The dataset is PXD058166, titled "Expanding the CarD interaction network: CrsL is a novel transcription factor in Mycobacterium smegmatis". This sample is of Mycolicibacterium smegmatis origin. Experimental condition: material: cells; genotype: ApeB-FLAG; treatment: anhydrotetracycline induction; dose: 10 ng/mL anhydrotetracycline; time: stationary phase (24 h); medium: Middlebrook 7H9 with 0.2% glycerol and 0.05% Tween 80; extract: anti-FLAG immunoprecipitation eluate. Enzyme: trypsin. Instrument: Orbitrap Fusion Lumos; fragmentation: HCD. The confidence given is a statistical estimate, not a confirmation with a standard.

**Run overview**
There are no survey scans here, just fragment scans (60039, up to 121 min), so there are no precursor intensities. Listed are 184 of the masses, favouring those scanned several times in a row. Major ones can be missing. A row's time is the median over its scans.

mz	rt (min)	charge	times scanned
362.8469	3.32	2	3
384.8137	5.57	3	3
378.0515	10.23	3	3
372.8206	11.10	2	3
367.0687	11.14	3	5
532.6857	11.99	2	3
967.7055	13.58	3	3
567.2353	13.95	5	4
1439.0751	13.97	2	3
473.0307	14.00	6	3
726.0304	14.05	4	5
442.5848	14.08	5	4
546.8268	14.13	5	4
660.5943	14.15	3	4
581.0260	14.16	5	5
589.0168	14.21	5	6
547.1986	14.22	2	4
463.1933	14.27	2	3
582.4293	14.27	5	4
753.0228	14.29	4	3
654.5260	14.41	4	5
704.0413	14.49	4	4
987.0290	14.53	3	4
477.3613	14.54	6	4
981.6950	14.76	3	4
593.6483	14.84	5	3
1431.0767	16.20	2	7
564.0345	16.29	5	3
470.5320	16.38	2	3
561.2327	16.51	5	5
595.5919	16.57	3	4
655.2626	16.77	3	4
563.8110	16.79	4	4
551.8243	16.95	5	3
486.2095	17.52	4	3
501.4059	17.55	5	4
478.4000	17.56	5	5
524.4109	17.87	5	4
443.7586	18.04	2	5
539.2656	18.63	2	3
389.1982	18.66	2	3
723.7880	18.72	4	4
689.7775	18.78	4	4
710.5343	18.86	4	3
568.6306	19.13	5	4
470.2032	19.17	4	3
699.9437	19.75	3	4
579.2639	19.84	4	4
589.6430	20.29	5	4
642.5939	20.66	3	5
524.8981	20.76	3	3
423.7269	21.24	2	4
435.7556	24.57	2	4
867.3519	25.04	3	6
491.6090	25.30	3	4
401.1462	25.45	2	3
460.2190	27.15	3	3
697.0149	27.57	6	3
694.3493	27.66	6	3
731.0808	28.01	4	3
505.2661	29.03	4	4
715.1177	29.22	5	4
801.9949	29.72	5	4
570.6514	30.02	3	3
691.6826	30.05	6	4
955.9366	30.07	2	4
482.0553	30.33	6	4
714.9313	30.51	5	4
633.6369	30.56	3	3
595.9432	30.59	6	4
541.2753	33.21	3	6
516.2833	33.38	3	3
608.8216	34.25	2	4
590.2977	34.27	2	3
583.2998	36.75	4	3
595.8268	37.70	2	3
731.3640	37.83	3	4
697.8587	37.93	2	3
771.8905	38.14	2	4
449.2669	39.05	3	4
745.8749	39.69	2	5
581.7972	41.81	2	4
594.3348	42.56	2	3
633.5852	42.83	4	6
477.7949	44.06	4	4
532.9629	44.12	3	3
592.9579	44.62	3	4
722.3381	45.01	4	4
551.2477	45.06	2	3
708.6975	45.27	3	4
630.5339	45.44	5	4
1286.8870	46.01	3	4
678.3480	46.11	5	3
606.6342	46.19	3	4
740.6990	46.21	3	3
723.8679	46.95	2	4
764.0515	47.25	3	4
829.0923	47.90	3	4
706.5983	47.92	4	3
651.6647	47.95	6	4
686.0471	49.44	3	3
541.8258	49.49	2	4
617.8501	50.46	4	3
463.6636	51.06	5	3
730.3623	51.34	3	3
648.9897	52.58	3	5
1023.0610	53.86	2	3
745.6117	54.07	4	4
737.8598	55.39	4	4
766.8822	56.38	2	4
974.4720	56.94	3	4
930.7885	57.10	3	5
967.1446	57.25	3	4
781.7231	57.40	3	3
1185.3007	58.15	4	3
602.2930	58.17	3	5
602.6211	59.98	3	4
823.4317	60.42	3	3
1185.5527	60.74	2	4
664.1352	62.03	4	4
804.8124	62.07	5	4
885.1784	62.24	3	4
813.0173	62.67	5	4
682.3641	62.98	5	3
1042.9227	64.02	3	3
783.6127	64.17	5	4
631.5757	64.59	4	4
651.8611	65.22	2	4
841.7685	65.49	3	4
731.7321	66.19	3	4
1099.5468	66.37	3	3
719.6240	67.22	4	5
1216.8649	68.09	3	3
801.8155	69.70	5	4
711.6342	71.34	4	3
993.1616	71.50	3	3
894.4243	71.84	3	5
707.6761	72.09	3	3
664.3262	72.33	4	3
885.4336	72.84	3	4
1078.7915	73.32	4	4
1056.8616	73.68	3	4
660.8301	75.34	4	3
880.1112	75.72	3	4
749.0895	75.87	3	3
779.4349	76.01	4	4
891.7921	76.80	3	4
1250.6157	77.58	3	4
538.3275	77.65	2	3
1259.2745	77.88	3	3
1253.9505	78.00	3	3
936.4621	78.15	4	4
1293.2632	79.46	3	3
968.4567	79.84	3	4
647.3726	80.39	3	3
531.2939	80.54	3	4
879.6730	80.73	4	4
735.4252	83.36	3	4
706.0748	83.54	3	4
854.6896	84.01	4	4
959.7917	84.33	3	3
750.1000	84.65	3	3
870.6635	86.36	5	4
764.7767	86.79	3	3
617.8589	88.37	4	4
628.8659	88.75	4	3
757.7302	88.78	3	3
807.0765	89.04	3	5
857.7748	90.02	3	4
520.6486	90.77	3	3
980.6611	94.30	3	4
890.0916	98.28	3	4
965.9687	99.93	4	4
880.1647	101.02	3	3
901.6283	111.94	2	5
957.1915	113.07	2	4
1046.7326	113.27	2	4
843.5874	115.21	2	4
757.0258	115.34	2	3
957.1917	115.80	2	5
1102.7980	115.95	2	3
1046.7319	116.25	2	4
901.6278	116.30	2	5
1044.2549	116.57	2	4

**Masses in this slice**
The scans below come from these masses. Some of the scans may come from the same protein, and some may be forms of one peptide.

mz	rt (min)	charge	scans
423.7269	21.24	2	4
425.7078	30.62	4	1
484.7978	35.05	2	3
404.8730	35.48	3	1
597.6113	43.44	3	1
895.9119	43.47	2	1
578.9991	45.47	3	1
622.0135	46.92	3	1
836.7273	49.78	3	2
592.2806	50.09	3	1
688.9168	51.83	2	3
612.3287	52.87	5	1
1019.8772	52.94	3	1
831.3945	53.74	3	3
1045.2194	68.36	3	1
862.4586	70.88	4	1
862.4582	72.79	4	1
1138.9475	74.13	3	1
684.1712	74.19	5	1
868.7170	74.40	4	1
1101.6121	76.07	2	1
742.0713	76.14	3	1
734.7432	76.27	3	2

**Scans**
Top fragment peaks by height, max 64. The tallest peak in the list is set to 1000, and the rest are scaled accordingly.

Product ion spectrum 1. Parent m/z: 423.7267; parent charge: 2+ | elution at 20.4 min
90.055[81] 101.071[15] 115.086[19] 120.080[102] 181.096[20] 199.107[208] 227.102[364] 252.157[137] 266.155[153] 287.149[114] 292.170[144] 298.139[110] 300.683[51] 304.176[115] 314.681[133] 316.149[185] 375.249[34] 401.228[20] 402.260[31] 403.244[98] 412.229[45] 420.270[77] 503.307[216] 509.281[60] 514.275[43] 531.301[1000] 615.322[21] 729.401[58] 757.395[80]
Peak identities: b4 (531.301), internal-PE (227.102), a4 (503.307), internal-PE-CO (199.107), y3 (316.149), b4++ (266.155), b5++ (314.681), b2 (304.176), b2-NH3 (287.149), y3-H2O (298.139), imm(F) (120.080), b3 (403.244), y1 (90.055), b6 (757.395), a6 (729.401), b4-NH3 (514.275), a3 (375.249), imm(Q) (101.071)
Interpretation: FRVQPEA
How sure: 0.99

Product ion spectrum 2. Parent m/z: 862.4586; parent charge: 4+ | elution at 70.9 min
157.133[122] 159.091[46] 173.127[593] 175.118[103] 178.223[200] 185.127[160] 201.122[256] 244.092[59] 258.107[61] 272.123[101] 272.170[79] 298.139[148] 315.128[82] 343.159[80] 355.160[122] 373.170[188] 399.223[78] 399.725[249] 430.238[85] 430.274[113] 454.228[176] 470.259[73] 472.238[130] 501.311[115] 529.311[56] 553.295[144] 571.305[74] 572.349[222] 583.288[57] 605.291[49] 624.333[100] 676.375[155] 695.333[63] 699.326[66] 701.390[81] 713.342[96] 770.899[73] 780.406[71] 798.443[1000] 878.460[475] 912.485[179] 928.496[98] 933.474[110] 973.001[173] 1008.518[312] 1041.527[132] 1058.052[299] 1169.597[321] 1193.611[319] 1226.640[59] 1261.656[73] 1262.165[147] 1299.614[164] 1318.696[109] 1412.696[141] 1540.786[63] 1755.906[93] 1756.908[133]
Peak identities: y14++ (878.460), y19++ (1169.597), b2 (185.127), y21++ M+1 (1262.165), y14 M+1 (1756.908), a2 (157.133), y1 (175.118), b8 (713.342), y14 (1755.906), b4 (399.223), y21++ (1261.656), b5 (470.259), b8-H2O (695.333), imm(W) (159.091)
Interpretation: ALVDAGADVIALPAEWVPGPLKEYHW(diox)NTLLR
How sure: 0.30
Lower-ranked matches: anything else, 0.70

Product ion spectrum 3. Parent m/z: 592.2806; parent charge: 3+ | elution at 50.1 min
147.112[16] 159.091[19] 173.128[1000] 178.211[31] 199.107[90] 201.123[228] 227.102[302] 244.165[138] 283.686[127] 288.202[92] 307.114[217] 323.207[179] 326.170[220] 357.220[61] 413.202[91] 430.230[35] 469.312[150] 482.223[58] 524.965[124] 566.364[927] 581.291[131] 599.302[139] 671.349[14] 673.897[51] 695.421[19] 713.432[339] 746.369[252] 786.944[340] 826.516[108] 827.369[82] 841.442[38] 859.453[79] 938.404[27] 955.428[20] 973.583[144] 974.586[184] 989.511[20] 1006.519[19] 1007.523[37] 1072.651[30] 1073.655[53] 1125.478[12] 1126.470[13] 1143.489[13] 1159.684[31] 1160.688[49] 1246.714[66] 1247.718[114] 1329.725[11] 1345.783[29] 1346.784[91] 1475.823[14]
Peak identities: y2 (288.202), y6 (827.369), y7-NH3 (938.404), y7 (955.428), b7-H2O (671.349), y9 (1143.489), y9-NH3 (1126.470), y9-H2O (1125.478)
Interpretation: VNGFTIGMQTC(cam)YDLR
How sure: 0.90

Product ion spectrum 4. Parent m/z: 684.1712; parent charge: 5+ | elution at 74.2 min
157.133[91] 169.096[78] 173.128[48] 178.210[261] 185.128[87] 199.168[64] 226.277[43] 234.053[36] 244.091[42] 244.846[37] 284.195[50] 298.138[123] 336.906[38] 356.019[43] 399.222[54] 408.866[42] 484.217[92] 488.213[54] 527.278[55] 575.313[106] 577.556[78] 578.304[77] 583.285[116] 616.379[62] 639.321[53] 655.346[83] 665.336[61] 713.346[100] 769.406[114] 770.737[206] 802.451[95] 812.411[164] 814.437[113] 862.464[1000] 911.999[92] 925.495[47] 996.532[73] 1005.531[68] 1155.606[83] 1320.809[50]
Peak identities: y14++ (862.464), b9 (812.411), internal-PAE (298.138), internal-PAEWV (583.285), y19+++ (769.406), y14+++ (575.313), b8 (713.346), y6 (802.451), internal-PAEW (484.217), y15++ (911.999), a2 (157.133), b2 (185.128), internal-PA (169.096), b11 (996.532), y5 (616.379), b6 (527.278), b4 (399.222), b3 (284.195), b10 (925.495), internal-DAG (244.091)
Interpretation: ALVDAGADVIALPAEWVPGPLKEYHWNTLLR as its M+2 isotope
How sure: 0.90

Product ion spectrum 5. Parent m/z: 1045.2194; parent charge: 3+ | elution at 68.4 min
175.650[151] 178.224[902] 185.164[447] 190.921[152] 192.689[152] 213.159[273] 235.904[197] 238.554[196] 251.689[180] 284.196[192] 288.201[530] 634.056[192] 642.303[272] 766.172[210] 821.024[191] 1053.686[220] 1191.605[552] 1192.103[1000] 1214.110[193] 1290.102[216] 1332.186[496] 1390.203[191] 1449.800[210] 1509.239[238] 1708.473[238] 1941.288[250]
Peak identities: y20++ M+1 (1192.103), y20++ (1191.605), y2 (288.201), y23++ (1332.186), a2 (185.164), b2 (213.159), b3 (284.196)
Interpretation: VIAADPAIPQLLRVNGFTIGMQTC(cam)YDLR as its M+1 isotope
How sure: 0.60
Lower-ranked matches: anything else, 0.40

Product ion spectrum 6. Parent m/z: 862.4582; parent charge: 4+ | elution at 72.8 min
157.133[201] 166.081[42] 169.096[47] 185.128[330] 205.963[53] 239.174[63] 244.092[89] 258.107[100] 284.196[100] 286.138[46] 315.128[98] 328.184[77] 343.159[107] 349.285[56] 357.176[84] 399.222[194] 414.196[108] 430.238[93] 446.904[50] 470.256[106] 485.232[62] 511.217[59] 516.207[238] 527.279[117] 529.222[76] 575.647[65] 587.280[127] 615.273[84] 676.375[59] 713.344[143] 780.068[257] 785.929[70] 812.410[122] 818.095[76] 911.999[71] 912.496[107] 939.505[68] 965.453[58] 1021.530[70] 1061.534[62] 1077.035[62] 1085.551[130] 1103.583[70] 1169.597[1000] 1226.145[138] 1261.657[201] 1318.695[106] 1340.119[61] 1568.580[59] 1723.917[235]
Peak identities: y19++ (1169.597), b2 (185.128), y19+++ (780.068), internal-PAEW(diox) (516.207), a2 (157.133), y21++ (1261.657), b4 (399.222), b8 (713.344), y20++ (1226.145), y17++ (1085.551), b9 (812.410), b6 (527.279), y15++ M+1 (912.496), internal-VDAG (343.159), b5 (470.256), b3 (284.196), internal-DAGA (315.128), internal-DAG (244.092), internal-PAEW(diox)V (615.273), internal-LVD (328.184), y15++ (911.999), y7 (939.505), y17-NH3++ (1077.035), internal-PA (169.096), internal-VDA (286.138)
Interpretation: ALVDAGADVIALPAEW(diox)VPGPLKEYHWNTLLR
How sure: 0.40
Lower-ranked matches: anything else, 0.60

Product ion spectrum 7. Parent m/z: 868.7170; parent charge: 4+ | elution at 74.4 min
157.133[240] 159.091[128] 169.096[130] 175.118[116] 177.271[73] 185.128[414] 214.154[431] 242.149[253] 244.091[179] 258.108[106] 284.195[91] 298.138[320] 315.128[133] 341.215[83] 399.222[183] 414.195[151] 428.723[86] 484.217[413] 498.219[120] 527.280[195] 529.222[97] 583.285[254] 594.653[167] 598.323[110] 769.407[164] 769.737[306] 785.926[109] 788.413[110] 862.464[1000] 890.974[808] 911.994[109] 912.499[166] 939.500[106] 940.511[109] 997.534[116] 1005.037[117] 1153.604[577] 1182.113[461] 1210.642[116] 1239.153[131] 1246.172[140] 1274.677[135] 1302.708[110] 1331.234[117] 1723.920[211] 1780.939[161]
Peak identities: none
Interpretation: not identified

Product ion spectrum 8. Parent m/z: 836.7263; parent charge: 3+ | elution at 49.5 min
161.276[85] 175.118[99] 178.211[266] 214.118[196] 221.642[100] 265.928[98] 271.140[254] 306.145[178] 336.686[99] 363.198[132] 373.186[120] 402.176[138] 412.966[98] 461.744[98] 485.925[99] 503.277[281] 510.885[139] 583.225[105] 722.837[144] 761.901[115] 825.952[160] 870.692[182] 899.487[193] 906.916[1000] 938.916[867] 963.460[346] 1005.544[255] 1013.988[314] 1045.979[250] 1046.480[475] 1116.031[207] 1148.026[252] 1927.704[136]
Peak identities: y15-CH4SO++ (906.916), y15++ (938.916), y17++ M+1 (1046.480), y17-CH4SO++ (1013.988), y8++ (503.277), y8 (1005.544), b3 (271.140), y19++ (1148.026), y17++ (1045.979), y19-CH4SO++ (1116.031), b2 (214.118), internal-GFT (306.145), y3 (363.198), y1 (175.118)
Interpretation: VNGFTIGM(ox)QTC(cam)YDLRFPETSR
How sure: 0.90

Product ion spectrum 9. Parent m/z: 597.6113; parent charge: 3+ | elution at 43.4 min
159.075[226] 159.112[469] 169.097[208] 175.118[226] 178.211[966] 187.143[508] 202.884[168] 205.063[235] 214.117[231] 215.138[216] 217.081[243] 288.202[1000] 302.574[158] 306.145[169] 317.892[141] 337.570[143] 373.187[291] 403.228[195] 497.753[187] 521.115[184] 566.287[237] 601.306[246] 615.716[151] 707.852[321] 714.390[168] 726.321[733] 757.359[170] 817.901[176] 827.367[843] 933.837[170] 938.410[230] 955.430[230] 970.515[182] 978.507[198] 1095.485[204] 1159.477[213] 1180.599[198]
Compared with scan 3, this peptide measures about 15.99 Da heavier. The peaks in common include scan 3's y2, y6 and y7. Moved by the same mass: that scan's y9 to 1159.477.
Peak identities: y2 (288.202), y6 (827.367), y5 (726.321), y4 (566.287), b2 (214.117), y7 (955.430), y1 (175.118), y9 (1159.477), y9-CH4SO (1095.485), y3 (403.228), internal-GFT (306.145)
Interpretation: VNGFTIGM(ox)QTC(cam)YDLR
How sure: 0.99

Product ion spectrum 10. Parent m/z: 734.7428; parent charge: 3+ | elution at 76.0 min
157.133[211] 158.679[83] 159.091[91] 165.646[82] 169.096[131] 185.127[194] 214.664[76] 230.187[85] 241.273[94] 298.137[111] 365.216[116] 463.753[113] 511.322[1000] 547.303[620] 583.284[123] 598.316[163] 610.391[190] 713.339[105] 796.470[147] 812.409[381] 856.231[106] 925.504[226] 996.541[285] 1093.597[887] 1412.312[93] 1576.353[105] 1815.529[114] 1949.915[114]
Peak identities: y5 (511.322), y10 (1093.597), y10++ (547.303), b9 (812.409), b11 (996.541), b10 (925.504), a2 (157.133), b2 (185.127), y6 (610.391), b7 (598.316), y7 (796.470), internal-PA (169.096), internal-PAEWV (583.284), internal-PGPL (365.216), internal-PAE (298.137), b8 (713.339), imm(W) (159.091)
Interpretation: ALVDAGADVIALPAEWVPGPLK
How sure: 0.90

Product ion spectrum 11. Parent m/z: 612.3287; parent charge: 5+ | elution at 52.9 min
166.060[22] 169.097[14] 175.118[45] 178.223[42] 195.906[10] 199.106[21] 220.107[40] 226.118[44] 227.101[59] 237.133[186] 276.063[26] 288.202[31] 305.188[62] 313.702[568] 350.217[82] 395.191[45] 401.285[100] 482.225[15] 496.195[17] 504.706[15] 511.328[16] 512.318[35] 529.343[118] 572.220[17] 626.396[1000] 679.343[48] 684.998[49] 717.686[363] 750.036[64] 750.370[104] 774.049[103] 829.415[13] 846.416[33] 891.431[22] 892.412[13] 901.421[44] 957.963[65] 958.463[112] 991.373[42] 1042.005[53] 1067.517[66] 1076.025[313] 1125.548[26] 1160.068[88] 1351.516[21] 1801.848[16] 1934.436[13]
Peak identities: y5 (626.396), y5++ (313.702), b19+++ (717.686), b19++ (1076.025), b2 (237.133), y4 (529.343), b20+++ M+1 (750.370), y3 (401.285), b21++ (1160.068), b3 (350.217), b19-NH3++ (1067.517), b20+++ (750.036), y5-NH3++ (305.188), b18+++ (679.343), y1 (175.118), internal-PQ (226.118), y4-NH3 (512.318), b7 (846.416), y2 (288.202), internal-PA (169.097)
Interpretation: VHLYDAFGYKESDRVIAADPAIPQLLR
How sure: 0.90

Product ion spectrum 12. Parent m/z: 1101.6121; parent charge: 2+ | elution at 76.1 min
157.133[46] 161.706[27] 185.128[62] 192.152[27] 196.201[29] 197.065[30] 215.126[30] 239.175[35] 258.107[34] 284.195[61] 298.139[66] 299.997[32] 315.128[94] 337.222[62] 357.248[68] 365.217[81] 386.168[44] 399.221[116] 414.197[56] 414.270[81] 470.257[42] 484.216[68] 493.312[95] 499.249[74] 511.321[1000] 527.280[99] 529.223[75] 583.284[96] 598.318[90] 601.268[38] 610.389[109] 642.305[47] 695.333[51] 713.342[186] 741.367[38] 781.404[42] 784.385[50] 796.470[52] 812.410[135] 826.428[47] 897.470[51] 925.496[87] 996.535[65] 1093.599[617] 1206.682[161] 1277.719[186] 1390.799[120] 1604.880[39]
Same neutral mass as scan 10, in a different charge state and at about the same time. The peaks in common include scan 10's b8, b9, b10, b11, y5, y6, y7 and y10.
Peak identities: y5 (511.321), y10 (1093.599), b8 (713.342), b9 (812.410), y13 (1390.799), b4 (399.221), y6 (610.389), b6 (527.280), internal-PAEWV (583.284), internal-DAGA (315.128), b7 (598.318), b10 (925.496), y4 (414.270), internal-PGPL (365.217), internal-PAEW (484.216), y3 (357.248), internal-PAE (298.139), b11 (996.535), b2 (185.128), b3 (284.195), y7 (796.470), b8-H2O (695.333), a2 (157.133), b5 (470.257), y15 (1604.880)
Interpretation: ALVDAGADVIALPAEWVPGPLK
How sure: 0.99

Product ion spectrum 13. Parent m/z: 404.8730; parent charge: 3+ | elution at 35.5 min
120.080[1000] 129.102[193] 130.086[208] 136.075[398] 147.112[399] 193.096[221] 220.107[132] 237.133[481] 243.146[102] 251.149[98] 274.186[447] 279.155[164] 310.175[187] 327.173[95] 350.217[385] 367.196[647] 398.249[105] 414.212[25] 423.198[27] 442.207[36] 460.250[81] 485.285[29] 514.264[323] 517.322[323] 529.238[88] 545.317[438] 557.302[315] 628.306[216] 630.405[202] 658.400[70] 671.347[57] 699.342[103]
Peak identities: imm(F) (120.080), y3 (367.196), b2 (237.133), y1 (147.112), imm(Y) (136.075), b3 (350.217), y4 (514.264), b5 (628.306), y1-NH3 (130.086), y1-H2O (129.102), y2 (310.175), b6 (699.342), internal-HL (251.149), internal-HLYD (529.238), a6 (671.347), y7-H2O++ (423.198), internal-HLY (414.212)
Interpretation: VHLYDAFGYK
How sure: 0.99
Likely interfering peptide: RLAGFLPADVR/3 at m/z 405.57, with y2 (274.186), b4 (398.249), y4 (460.250), b5 (545.317), y5 (557.302), b6 (658.400)

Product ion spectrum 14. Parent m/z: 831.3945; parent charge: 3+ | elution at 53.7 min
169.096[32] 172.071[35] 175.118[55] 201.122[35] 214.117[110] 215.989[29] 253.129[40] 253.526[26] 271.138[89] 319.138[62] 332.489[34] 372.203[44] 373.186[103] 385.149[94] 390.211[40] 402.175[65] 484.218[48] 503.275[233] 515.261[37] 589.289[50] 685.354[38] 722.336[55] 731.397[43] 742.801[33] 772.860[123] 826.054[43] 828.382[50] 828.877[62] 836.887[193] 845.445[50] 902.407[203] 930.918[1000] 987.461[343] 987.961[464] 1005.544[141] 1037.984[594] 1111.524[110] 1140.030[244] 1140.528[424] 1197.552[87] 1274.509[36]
Against scan 8, the neutral mass is about 16.00 Da lighter. Recurring here: that scan's b2, b3, y1, y8 and y8++. Shifted by that mass, divided by the ion's charge: scan 8's y15++ to 930.918, y17++ to 1037.984, y19++ to 1140.030.
Peak identities: y15++ (930.918), y17++ (1037.984), y16++ M+1 (987.961), y19++ M+1 (1140.528), y16++ (987.461), y19++ (1140.030), y8++ (503.275), y14++ (902.407), y13++ (836.887), y8 (1005.544), y12++ (772.860), b2 (214.117), y18++ (1111.524), b3 (271.138), y13-NH3++ M+1 (828.877), internal-NGF (319.138), y1 (175.118), y11++ (722.336), y5 (589.289), y13-NH3++ (828.382), b3-H2O (253.129), internal-NG (172.071)
Interpretation: VNGFTIGMQTC(cam)YDLRFPETSR
How sure: 0.99

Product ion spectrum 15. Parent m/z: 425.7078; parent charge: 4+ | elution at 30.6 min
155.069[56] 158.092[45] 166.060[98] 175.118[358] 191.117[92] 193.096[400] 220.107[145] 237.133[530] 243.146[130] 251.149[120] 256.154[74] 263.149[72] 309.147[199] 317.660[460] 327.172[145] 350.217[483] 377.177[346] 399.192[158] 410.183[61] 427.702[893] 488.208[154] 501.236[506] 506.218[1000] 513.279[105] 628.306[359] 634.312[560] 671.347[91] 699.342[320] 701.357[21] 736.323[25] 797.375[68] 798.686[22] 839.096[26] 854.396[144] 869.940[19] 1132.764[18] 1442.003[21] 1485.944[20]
Against scan 13, the neutral mass is about 487.20 Da heavier. Shared peaks include that scan's b2, b3, b5 and b6. Shifted by that mass: scan 13's y1 to 634.312 (y5 here), y2 to 797.375 (y6 here), y3 to 854.396 (y7 here).
Peak identities: y4 (506.218), y7++ (427.702), y5 (634.312), b2 (237.133), y8++ (501.236), b3 (350.217), y5++ (317.660), b5 (628.306), y1 (175.118), y3 (377.177), b6 (699.342), y5-NH3++ (309.147), y6++ (399.192), y4-H2O (488.208), y7 (854.396), internal-HL (251.149), b4 (513.279), a6 (671.347), y6 (797.375), y1-NH3 (158.092)
Interpretation: VHLYDAFGYKESDR
How sure: 0.99

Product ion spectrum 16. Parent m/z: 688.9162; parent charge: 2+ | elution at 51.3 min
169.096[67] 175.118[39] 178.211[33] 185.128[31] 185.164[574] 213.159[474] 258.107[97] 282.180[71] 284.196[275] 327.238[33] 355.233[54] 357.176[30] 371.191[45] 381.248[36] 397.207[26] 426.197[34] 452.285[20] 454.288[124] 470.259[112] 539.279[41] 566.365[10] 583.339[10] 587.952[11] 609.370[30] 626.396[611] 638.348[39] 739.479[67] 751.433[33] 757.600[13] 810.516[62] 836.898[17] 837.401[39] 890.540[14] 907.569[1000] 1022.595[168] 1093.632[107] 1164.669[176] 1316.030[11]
Peak identities: y8 (907.569), y5 (626.396), a2 (185.164), b2 (213.159), b3 (284.196), y11 (1164.669), y9 (1022.595), y8++ (454.288), b5 (470.259), y10 (1093.632), internal-AAD (258.107), internal-PAI (282.180), internal-PA (169.096), y6 (739.479), y7 (810.516), b4 (355.233), internal-IAAD (371.191), b7 (638.348), y1 (175.118), a4 (327.238), b8 (751.433), internal-IA (185.128), y5-NH3 (609.370), internal-DPAI (397.207), internal-IPQL (452.285), y8-NH3 (890.540)
Interpretation: VIAADPAIPQLLR
How sure: 0.99

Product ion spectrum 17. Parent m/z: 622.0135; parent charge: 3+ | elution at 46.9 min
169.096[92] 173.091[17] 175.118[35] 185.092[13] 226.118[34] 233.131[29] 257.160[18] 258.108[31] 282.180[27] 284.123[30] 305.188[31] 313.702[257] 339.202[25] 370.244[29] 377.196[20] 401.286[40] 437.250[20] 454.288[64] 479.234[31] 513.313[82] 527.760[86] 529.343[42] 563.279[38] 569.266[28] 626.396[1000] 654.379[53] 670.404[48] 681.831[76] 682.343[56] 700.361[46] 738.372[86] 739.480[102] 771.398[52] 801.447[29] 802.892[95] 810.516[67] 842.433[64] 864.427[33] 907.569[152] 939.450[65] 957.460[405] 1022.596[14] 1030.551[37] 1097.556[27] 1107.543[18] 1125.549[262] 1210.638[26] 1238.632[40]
Relative to scan 16, this peptide measures about 487.20 Da heavier. The peaks in common include scan 16's y1, y5, y6, y7, y8, y8++ and y9. Moved by the same mass: scan 16's b2 to 700.361 (b6 here), b3 to 771.398 (b7 here), b4 to 842.433 (b8 here), b5 to 957.460 (b9 here), b7 to 1125.549 (b11 here).
Peak identities: y5 (626.396), b9 (957.460), b11 (1125.549), y5++ (313.702), y8 (907.569), y6 (739.480), internal-PA (169.096), b10++ (527.760), y7 (810.516), b9-H2O (939.450), b8 (842.433), y8++ (454.288), b6-H2O (682.343), b7 (771.398), b6 (700.361), y4 (529.343), y3 (401.286), b12 (1238.632), b11++ (563.279), y1 (175.118), internal-PQ (226.118), b9++ (479.234), y5-NH3++ (305.188), internal-AAD (258.108), internal-ADP (284.123), y6++ (370.244), b5-H2O (569.266), a11 (1097.556), internal-PAI (282.180), a12 (1210.638), internal-IPQ (339.202), b7-H2O++ (377.196), b11-H2O (1107.543), y9 (1022.596)
Interpretation: ESDRVIAADPAIPQLLR
How sure: 0.99

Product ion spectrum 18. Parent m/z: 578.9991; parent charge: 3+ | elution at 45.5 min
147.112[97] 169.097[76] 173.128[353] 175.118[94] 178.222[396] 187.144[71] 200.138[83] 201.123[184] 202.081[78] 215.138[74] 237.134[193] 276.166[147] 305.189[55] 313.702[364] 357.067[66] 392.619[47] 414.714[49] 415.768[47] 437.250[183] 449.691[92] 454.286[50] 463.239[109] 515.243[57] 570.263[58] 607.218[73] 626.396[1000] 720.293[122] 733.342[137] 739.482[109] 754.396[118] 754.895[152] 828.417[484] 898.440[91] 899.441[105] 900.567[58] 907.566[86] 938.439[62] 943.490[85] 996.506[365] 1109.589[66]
Relative to scan 17, the neutral mass is about 129.04 Da lighter. Recurring here: that scan's y1, y5, y5++, y6, y8 and y8++. Moved by the same mass, divided by the ion's charge: scan 17's b9 to 828.417 (b8 here), b9++ to 414.714 (b8++ here), b10++ to 463.239 (b9++ here), b11 to 996.506 (b10 here), b12 to 1109.589 (b11 here).
Peak identities: y5 (626.396), b8 (828.417), b10 (996.506), y5++ (313.702), b9++ (463.239), y6 (739.482), y1 (175.118), y8 (907.566), internal-PA (169.097), b11 (1109.589), y5-NH3++ (305.189), y8++ (454.286), b8++ (414.714)
Interpretation: SDRVIAADPAIPQLLR
How sure: 0.85
Lower-ranked matches: anything else, 0.15

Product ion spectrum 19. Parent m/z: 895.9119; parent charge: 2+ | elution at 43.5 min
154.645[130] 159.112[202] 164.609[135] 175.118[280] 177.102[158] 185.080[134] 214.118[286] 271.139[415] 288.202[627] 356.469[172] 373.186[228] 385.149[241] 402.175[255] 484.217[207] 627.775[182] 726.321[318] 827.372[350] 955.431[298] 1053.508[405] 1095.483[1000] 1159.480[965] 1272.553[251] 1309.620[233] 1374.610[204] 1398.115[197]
Same neutral mass as scan 9, at another charge and at about the same time. The peaks in common include that scan's b2, y1, y2, y5, y6, y7 and y9.
Peak identities: y9-CH4SO (1095.483), y9 (1159.480), y2 (288.202), b3 (271.139), y6 (827.372), y5 (726.321), y7 (955.431), b2 (214.118), y1 (175.118), y11-CH4SO (1309.620), y10-H2O++ (627.775)
Interpretation: VNGFTIGM(ox)QTC(cam)YDLR
How sure: 0.99

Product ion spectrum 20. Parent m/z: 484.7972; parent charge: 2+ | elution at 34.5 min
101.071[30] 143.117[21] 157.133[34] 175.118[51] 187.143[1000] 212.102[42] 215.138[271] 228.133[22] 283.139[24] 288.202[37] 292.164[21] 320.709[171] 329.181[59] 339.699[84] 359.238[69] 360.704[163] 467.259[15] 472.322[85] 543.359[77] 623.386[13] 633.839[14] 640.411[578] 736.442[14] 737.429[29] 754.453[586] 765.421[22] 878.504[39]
Peak identities: a2 (187.143), y7 (754.453), y6 (640.411), b2 (215.138), y6++ (320.709), y4 (472.322), y5 (543.359), y3 (359.238), b3 (329.181), y1 (175.118), internal-NP (212.102), y2 (288.202), y7-NH3 (737.429), internal-NPA (283.139), internal-IN (228.133), y6-NH3 (623.386)
Interpretation: TINPALALR
How sure: 0.99

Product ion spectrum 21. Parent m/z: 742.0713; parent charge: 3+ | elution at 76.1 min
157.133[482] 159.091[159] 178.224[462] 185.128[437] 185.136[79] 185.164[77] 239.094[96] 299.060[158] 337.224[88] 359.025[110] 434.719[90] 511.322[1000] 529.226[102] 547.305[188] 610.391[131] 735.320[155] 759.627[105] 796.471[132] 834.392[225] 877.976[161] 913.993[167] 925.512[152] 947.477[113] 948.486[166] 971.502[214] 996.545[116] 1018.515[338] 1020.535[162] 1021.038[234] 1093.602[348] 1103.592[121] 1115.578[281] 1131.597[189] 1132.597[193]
Relative to scan 12, this peptide measures about 21.98 Da heavier. Shared peaks include that scan's b2, y5, y6, y7 and y10. Shifted by that mass: scan 12's b8 to 735.320, b9 to 834.392, b10 to 947.477, b11 to 1018.515.
Peak identities: y5 (511.322), a2 (157.133), b2 (185.128), y10 (1093.602), b11 (1018.515), y20++ M+1 (1021.038), b9 (834.392), b12 M+1 (1132.597), b12 (1131.597), y10++ (547.305), y20++ (1020.535), y17++ (877.976), imm(W) (159.091), b8 (735.320), y8 (925.512), y7 (796.471), y6 (610.391), y9 (996.545), b10 (947.477)
Interpretation: ALVDAGADVIALPAEWVPGPLK with a sodium ion in place of a proton (+21.982 Da); the site is not settled
How sure: 0.90

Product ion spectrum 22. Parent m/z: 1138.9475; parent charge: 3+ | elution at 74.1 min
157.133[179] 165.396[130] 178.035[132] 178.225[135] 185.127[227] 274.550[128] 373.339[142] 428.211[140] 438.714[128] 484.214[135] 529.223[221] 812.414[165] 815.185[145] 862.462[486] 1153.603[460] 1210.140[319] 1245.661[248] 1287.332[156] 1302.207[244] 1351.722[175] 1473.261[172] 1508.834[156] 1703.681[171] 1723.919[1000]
Against scan 12, this peptide measures about 1212.61 Da heavier. Recurring here: that scan's b2 and b9. Moved by the same mass: scan 12's y5 to 1723.919 (y14 here).
Peak identities: y14 (1723.919), y14++ (862.462), y19++ (1153.603), y20++ (1210.140), y21++ (1245.661), y22++ (1302.207), b2 (185.127), a2 (157.133), y23++ (1351.722), y26++ (1473.261), b9 (812.414), internal-PAEW (484.214)
Interpretation: ALVDAGADVIALPAEWVPGPLKEYHWNTLLR
How sure: 0.90

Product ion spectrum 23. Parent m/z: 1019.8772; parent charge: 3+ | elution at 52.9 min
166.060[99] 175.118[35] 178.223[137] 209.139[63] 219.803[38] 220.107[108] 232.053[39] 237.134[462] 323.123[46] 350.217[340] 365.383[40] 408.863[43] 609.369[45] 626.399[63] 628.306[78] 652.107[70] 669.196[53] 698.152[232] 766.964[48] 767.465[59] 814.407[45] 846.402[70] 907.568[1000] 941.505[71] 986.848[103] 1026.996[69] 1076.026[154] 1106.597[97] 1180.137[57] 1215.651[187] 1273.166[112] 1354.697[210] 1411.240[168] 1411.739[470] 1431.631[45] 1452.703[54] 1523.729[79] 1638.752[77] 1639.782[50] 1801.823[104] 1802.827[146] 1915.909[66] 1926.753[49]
The same neutral mass as scan 11, at another charge and at about the same time. Shared peaks include scan 11's b2, b3, b7, b19++, y1 and y5.
Peak identities: y8 (907.568), y25++ M+1 (1411.739), b2 (237.134), b3 (350.217), y24++ (1354.697), y22++ (1215.651), y25++ (1411.240), b19++ (1076.026), y23++ (1273.166), y26+++ (986.848), y20++ (1106.597), b5 (628.306), b7 (846.402), y5 (626.399), a2 (209.139), y14++ M+1 (767.465), y21++ (1180.137), y14++ (766.964), y5-NH3 (609.369), y1 (175.118)
Interpretation: VHLYDAFGYKESDRVIAADPAIPQLLR
How sure: 0.90

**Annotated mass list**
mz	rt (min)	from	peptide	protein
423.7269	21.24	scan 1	FRVQPEA	Nitrilase/cyanide hydratase and apolipoprotein N-acyltransferase (A0QXL6)
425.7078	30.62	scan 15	VHLYDAFGYKESDR	Nitrilase/cyanide hydratase and apolipoprotein N-acyltransferase (A0QXL6)
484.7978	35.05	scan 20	TINPALALR	Nitrilase/cyanide hydratase and apolipoprotein N-acyltransferase (A0QXL6)
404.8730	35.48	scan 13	VHLYDAFGYK	Nitrilase/cyanide hydratase and apolipoprotein N-acyltransferase (A0QXL6)
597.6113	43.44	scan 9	VNGFTIGM(ox)QTC(cam)YDLR	Nitrilase/cyanide hydratase and apolipoprotein N-acyltransferase (A0QXL6)
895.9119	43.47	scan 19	VNGFTIGM(ox)QTC(cam)YDLR	Nitrilase/cyanide hydratase and apolipoprotein N-acyltransferase (A0QXL6)
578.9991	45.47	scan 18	SDRVIAADPAIPQLLR	Nitrilase/cyanide hydratase and apolipoprotein N-acyltransferase (A0QXL6)
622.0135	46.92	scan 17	ESDRVIAADPAIPQLLR	Nitrilase/cyanide hydratase and apolipoprotein N-acyltransferase (A0QXL6)
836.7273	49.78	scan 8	VNGFTIGM(ox)QTC(cam)YDLRFPETSR	Nitrilase/cyanide hydratase and apolipoprotein N-acyltransferase (A0QXL6)
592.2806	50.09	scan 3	VNGFTIGMQTC(cam)YDLR	Nitrilase/cyanide hydratase and apolipoprotein N-acyltransferase (A0QXL6)
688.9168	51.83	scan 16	VIAADPAIPQLLR	Nitrilase/cyanide hydratase and apolipoprotein N-acyltransferase (A0QXL6)
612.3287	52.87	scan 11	VHLYDAFGYKESDRVIAADPAIPQLLR	Nitrilase/cyanide hydratase and apolipoprotein N-acyltransferase (A0QXL6)
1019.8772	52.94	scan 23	VHLYDAFGYKESDRVIAADPAIPQLLR	Nitrilase/cyanide hydratase and apolipoprotein N-acyltransferase (A0QXL6)
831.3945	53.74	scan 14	VNGFTIGMQTC(cam)YDLRFPETSR	Nitrilase/cyanide hydratase and apolipoprotein N-acyltransferase (A0QXL6)
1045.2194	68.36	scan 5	VIAADPAIPQLLRVNGFTIGMQTC(cam)YDLR as its M+1 isotope (uncertain)	Nitrilase/cyanide hydratase and apolipoprotein N-acyltransferase (A0QXL6), if the peptide is right
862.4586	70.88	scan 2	ALVDAGADVIALPAEWVPGPLKEYHW(diox)NTLLR (only a guess)	Nitrilase/cyanide hydratase and apolipoprotein N-acyltransferase (A0QXL6), if the peptide is right
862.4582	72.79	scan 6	ALVDAGADVIALPAEW(diox)VPGPLKEYHWNTLLR (only a guess)	Nitrilase/cyanide hydratase and apolipoprotein N-acyltransferase (A0QXL6), if the peptide is right
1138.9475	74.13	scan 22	ALVDAGADVIALPAEWVPGPLKEYHWNTLLR	Nitrilase/cyanide hydratase and apolipoprotein N-acyltransferase (A0QXL6)
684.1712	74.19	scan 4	ALVDAGADVIALPAEWVPGPLKEYHWNTLLR as its M+2 isotope	Nitrilase/cyanide hydratase and apolipoprotein N-acyltransferase (A0QXL6)
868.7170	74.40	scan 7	unknown	-
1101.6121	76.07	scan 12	ALVDAGADVIALPAEWVPGPLK	Nitrilase/cyanide hydratase and apolipoprotein N-acyltransferase (A0QXL6)
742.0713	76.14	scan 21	ALVDAGADVIALPAEWVPGPLK + a sodium ion in place of a proton (+21.982 Da) (site open)	Nitrilase/cyanide hydratase and apolipoprotein N-acyltransferase (A0QXL6)
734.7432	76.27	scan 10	ALVDAGADVIALPAEWVPGPLK	Nitrilase/cyanide hydratase and apolipoprotein N-acyltransferase (A0QXL6)

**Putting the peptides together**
- Scans 1, 3, 4, 8, 9, 10, 11, 12, 13, 14, 15, 16, 17, 18, 19, 20, 21, 22 and 23: 12 peptides of Nitrilase/cyanide hydratase and apolipoprotein N-acyltransferase (MSMEG_3347, A0QXL6). These scans cover residues 113-191, 249-257 and 259-265 of its 265 residues. Scans 2, 5 and 6 may belong here too.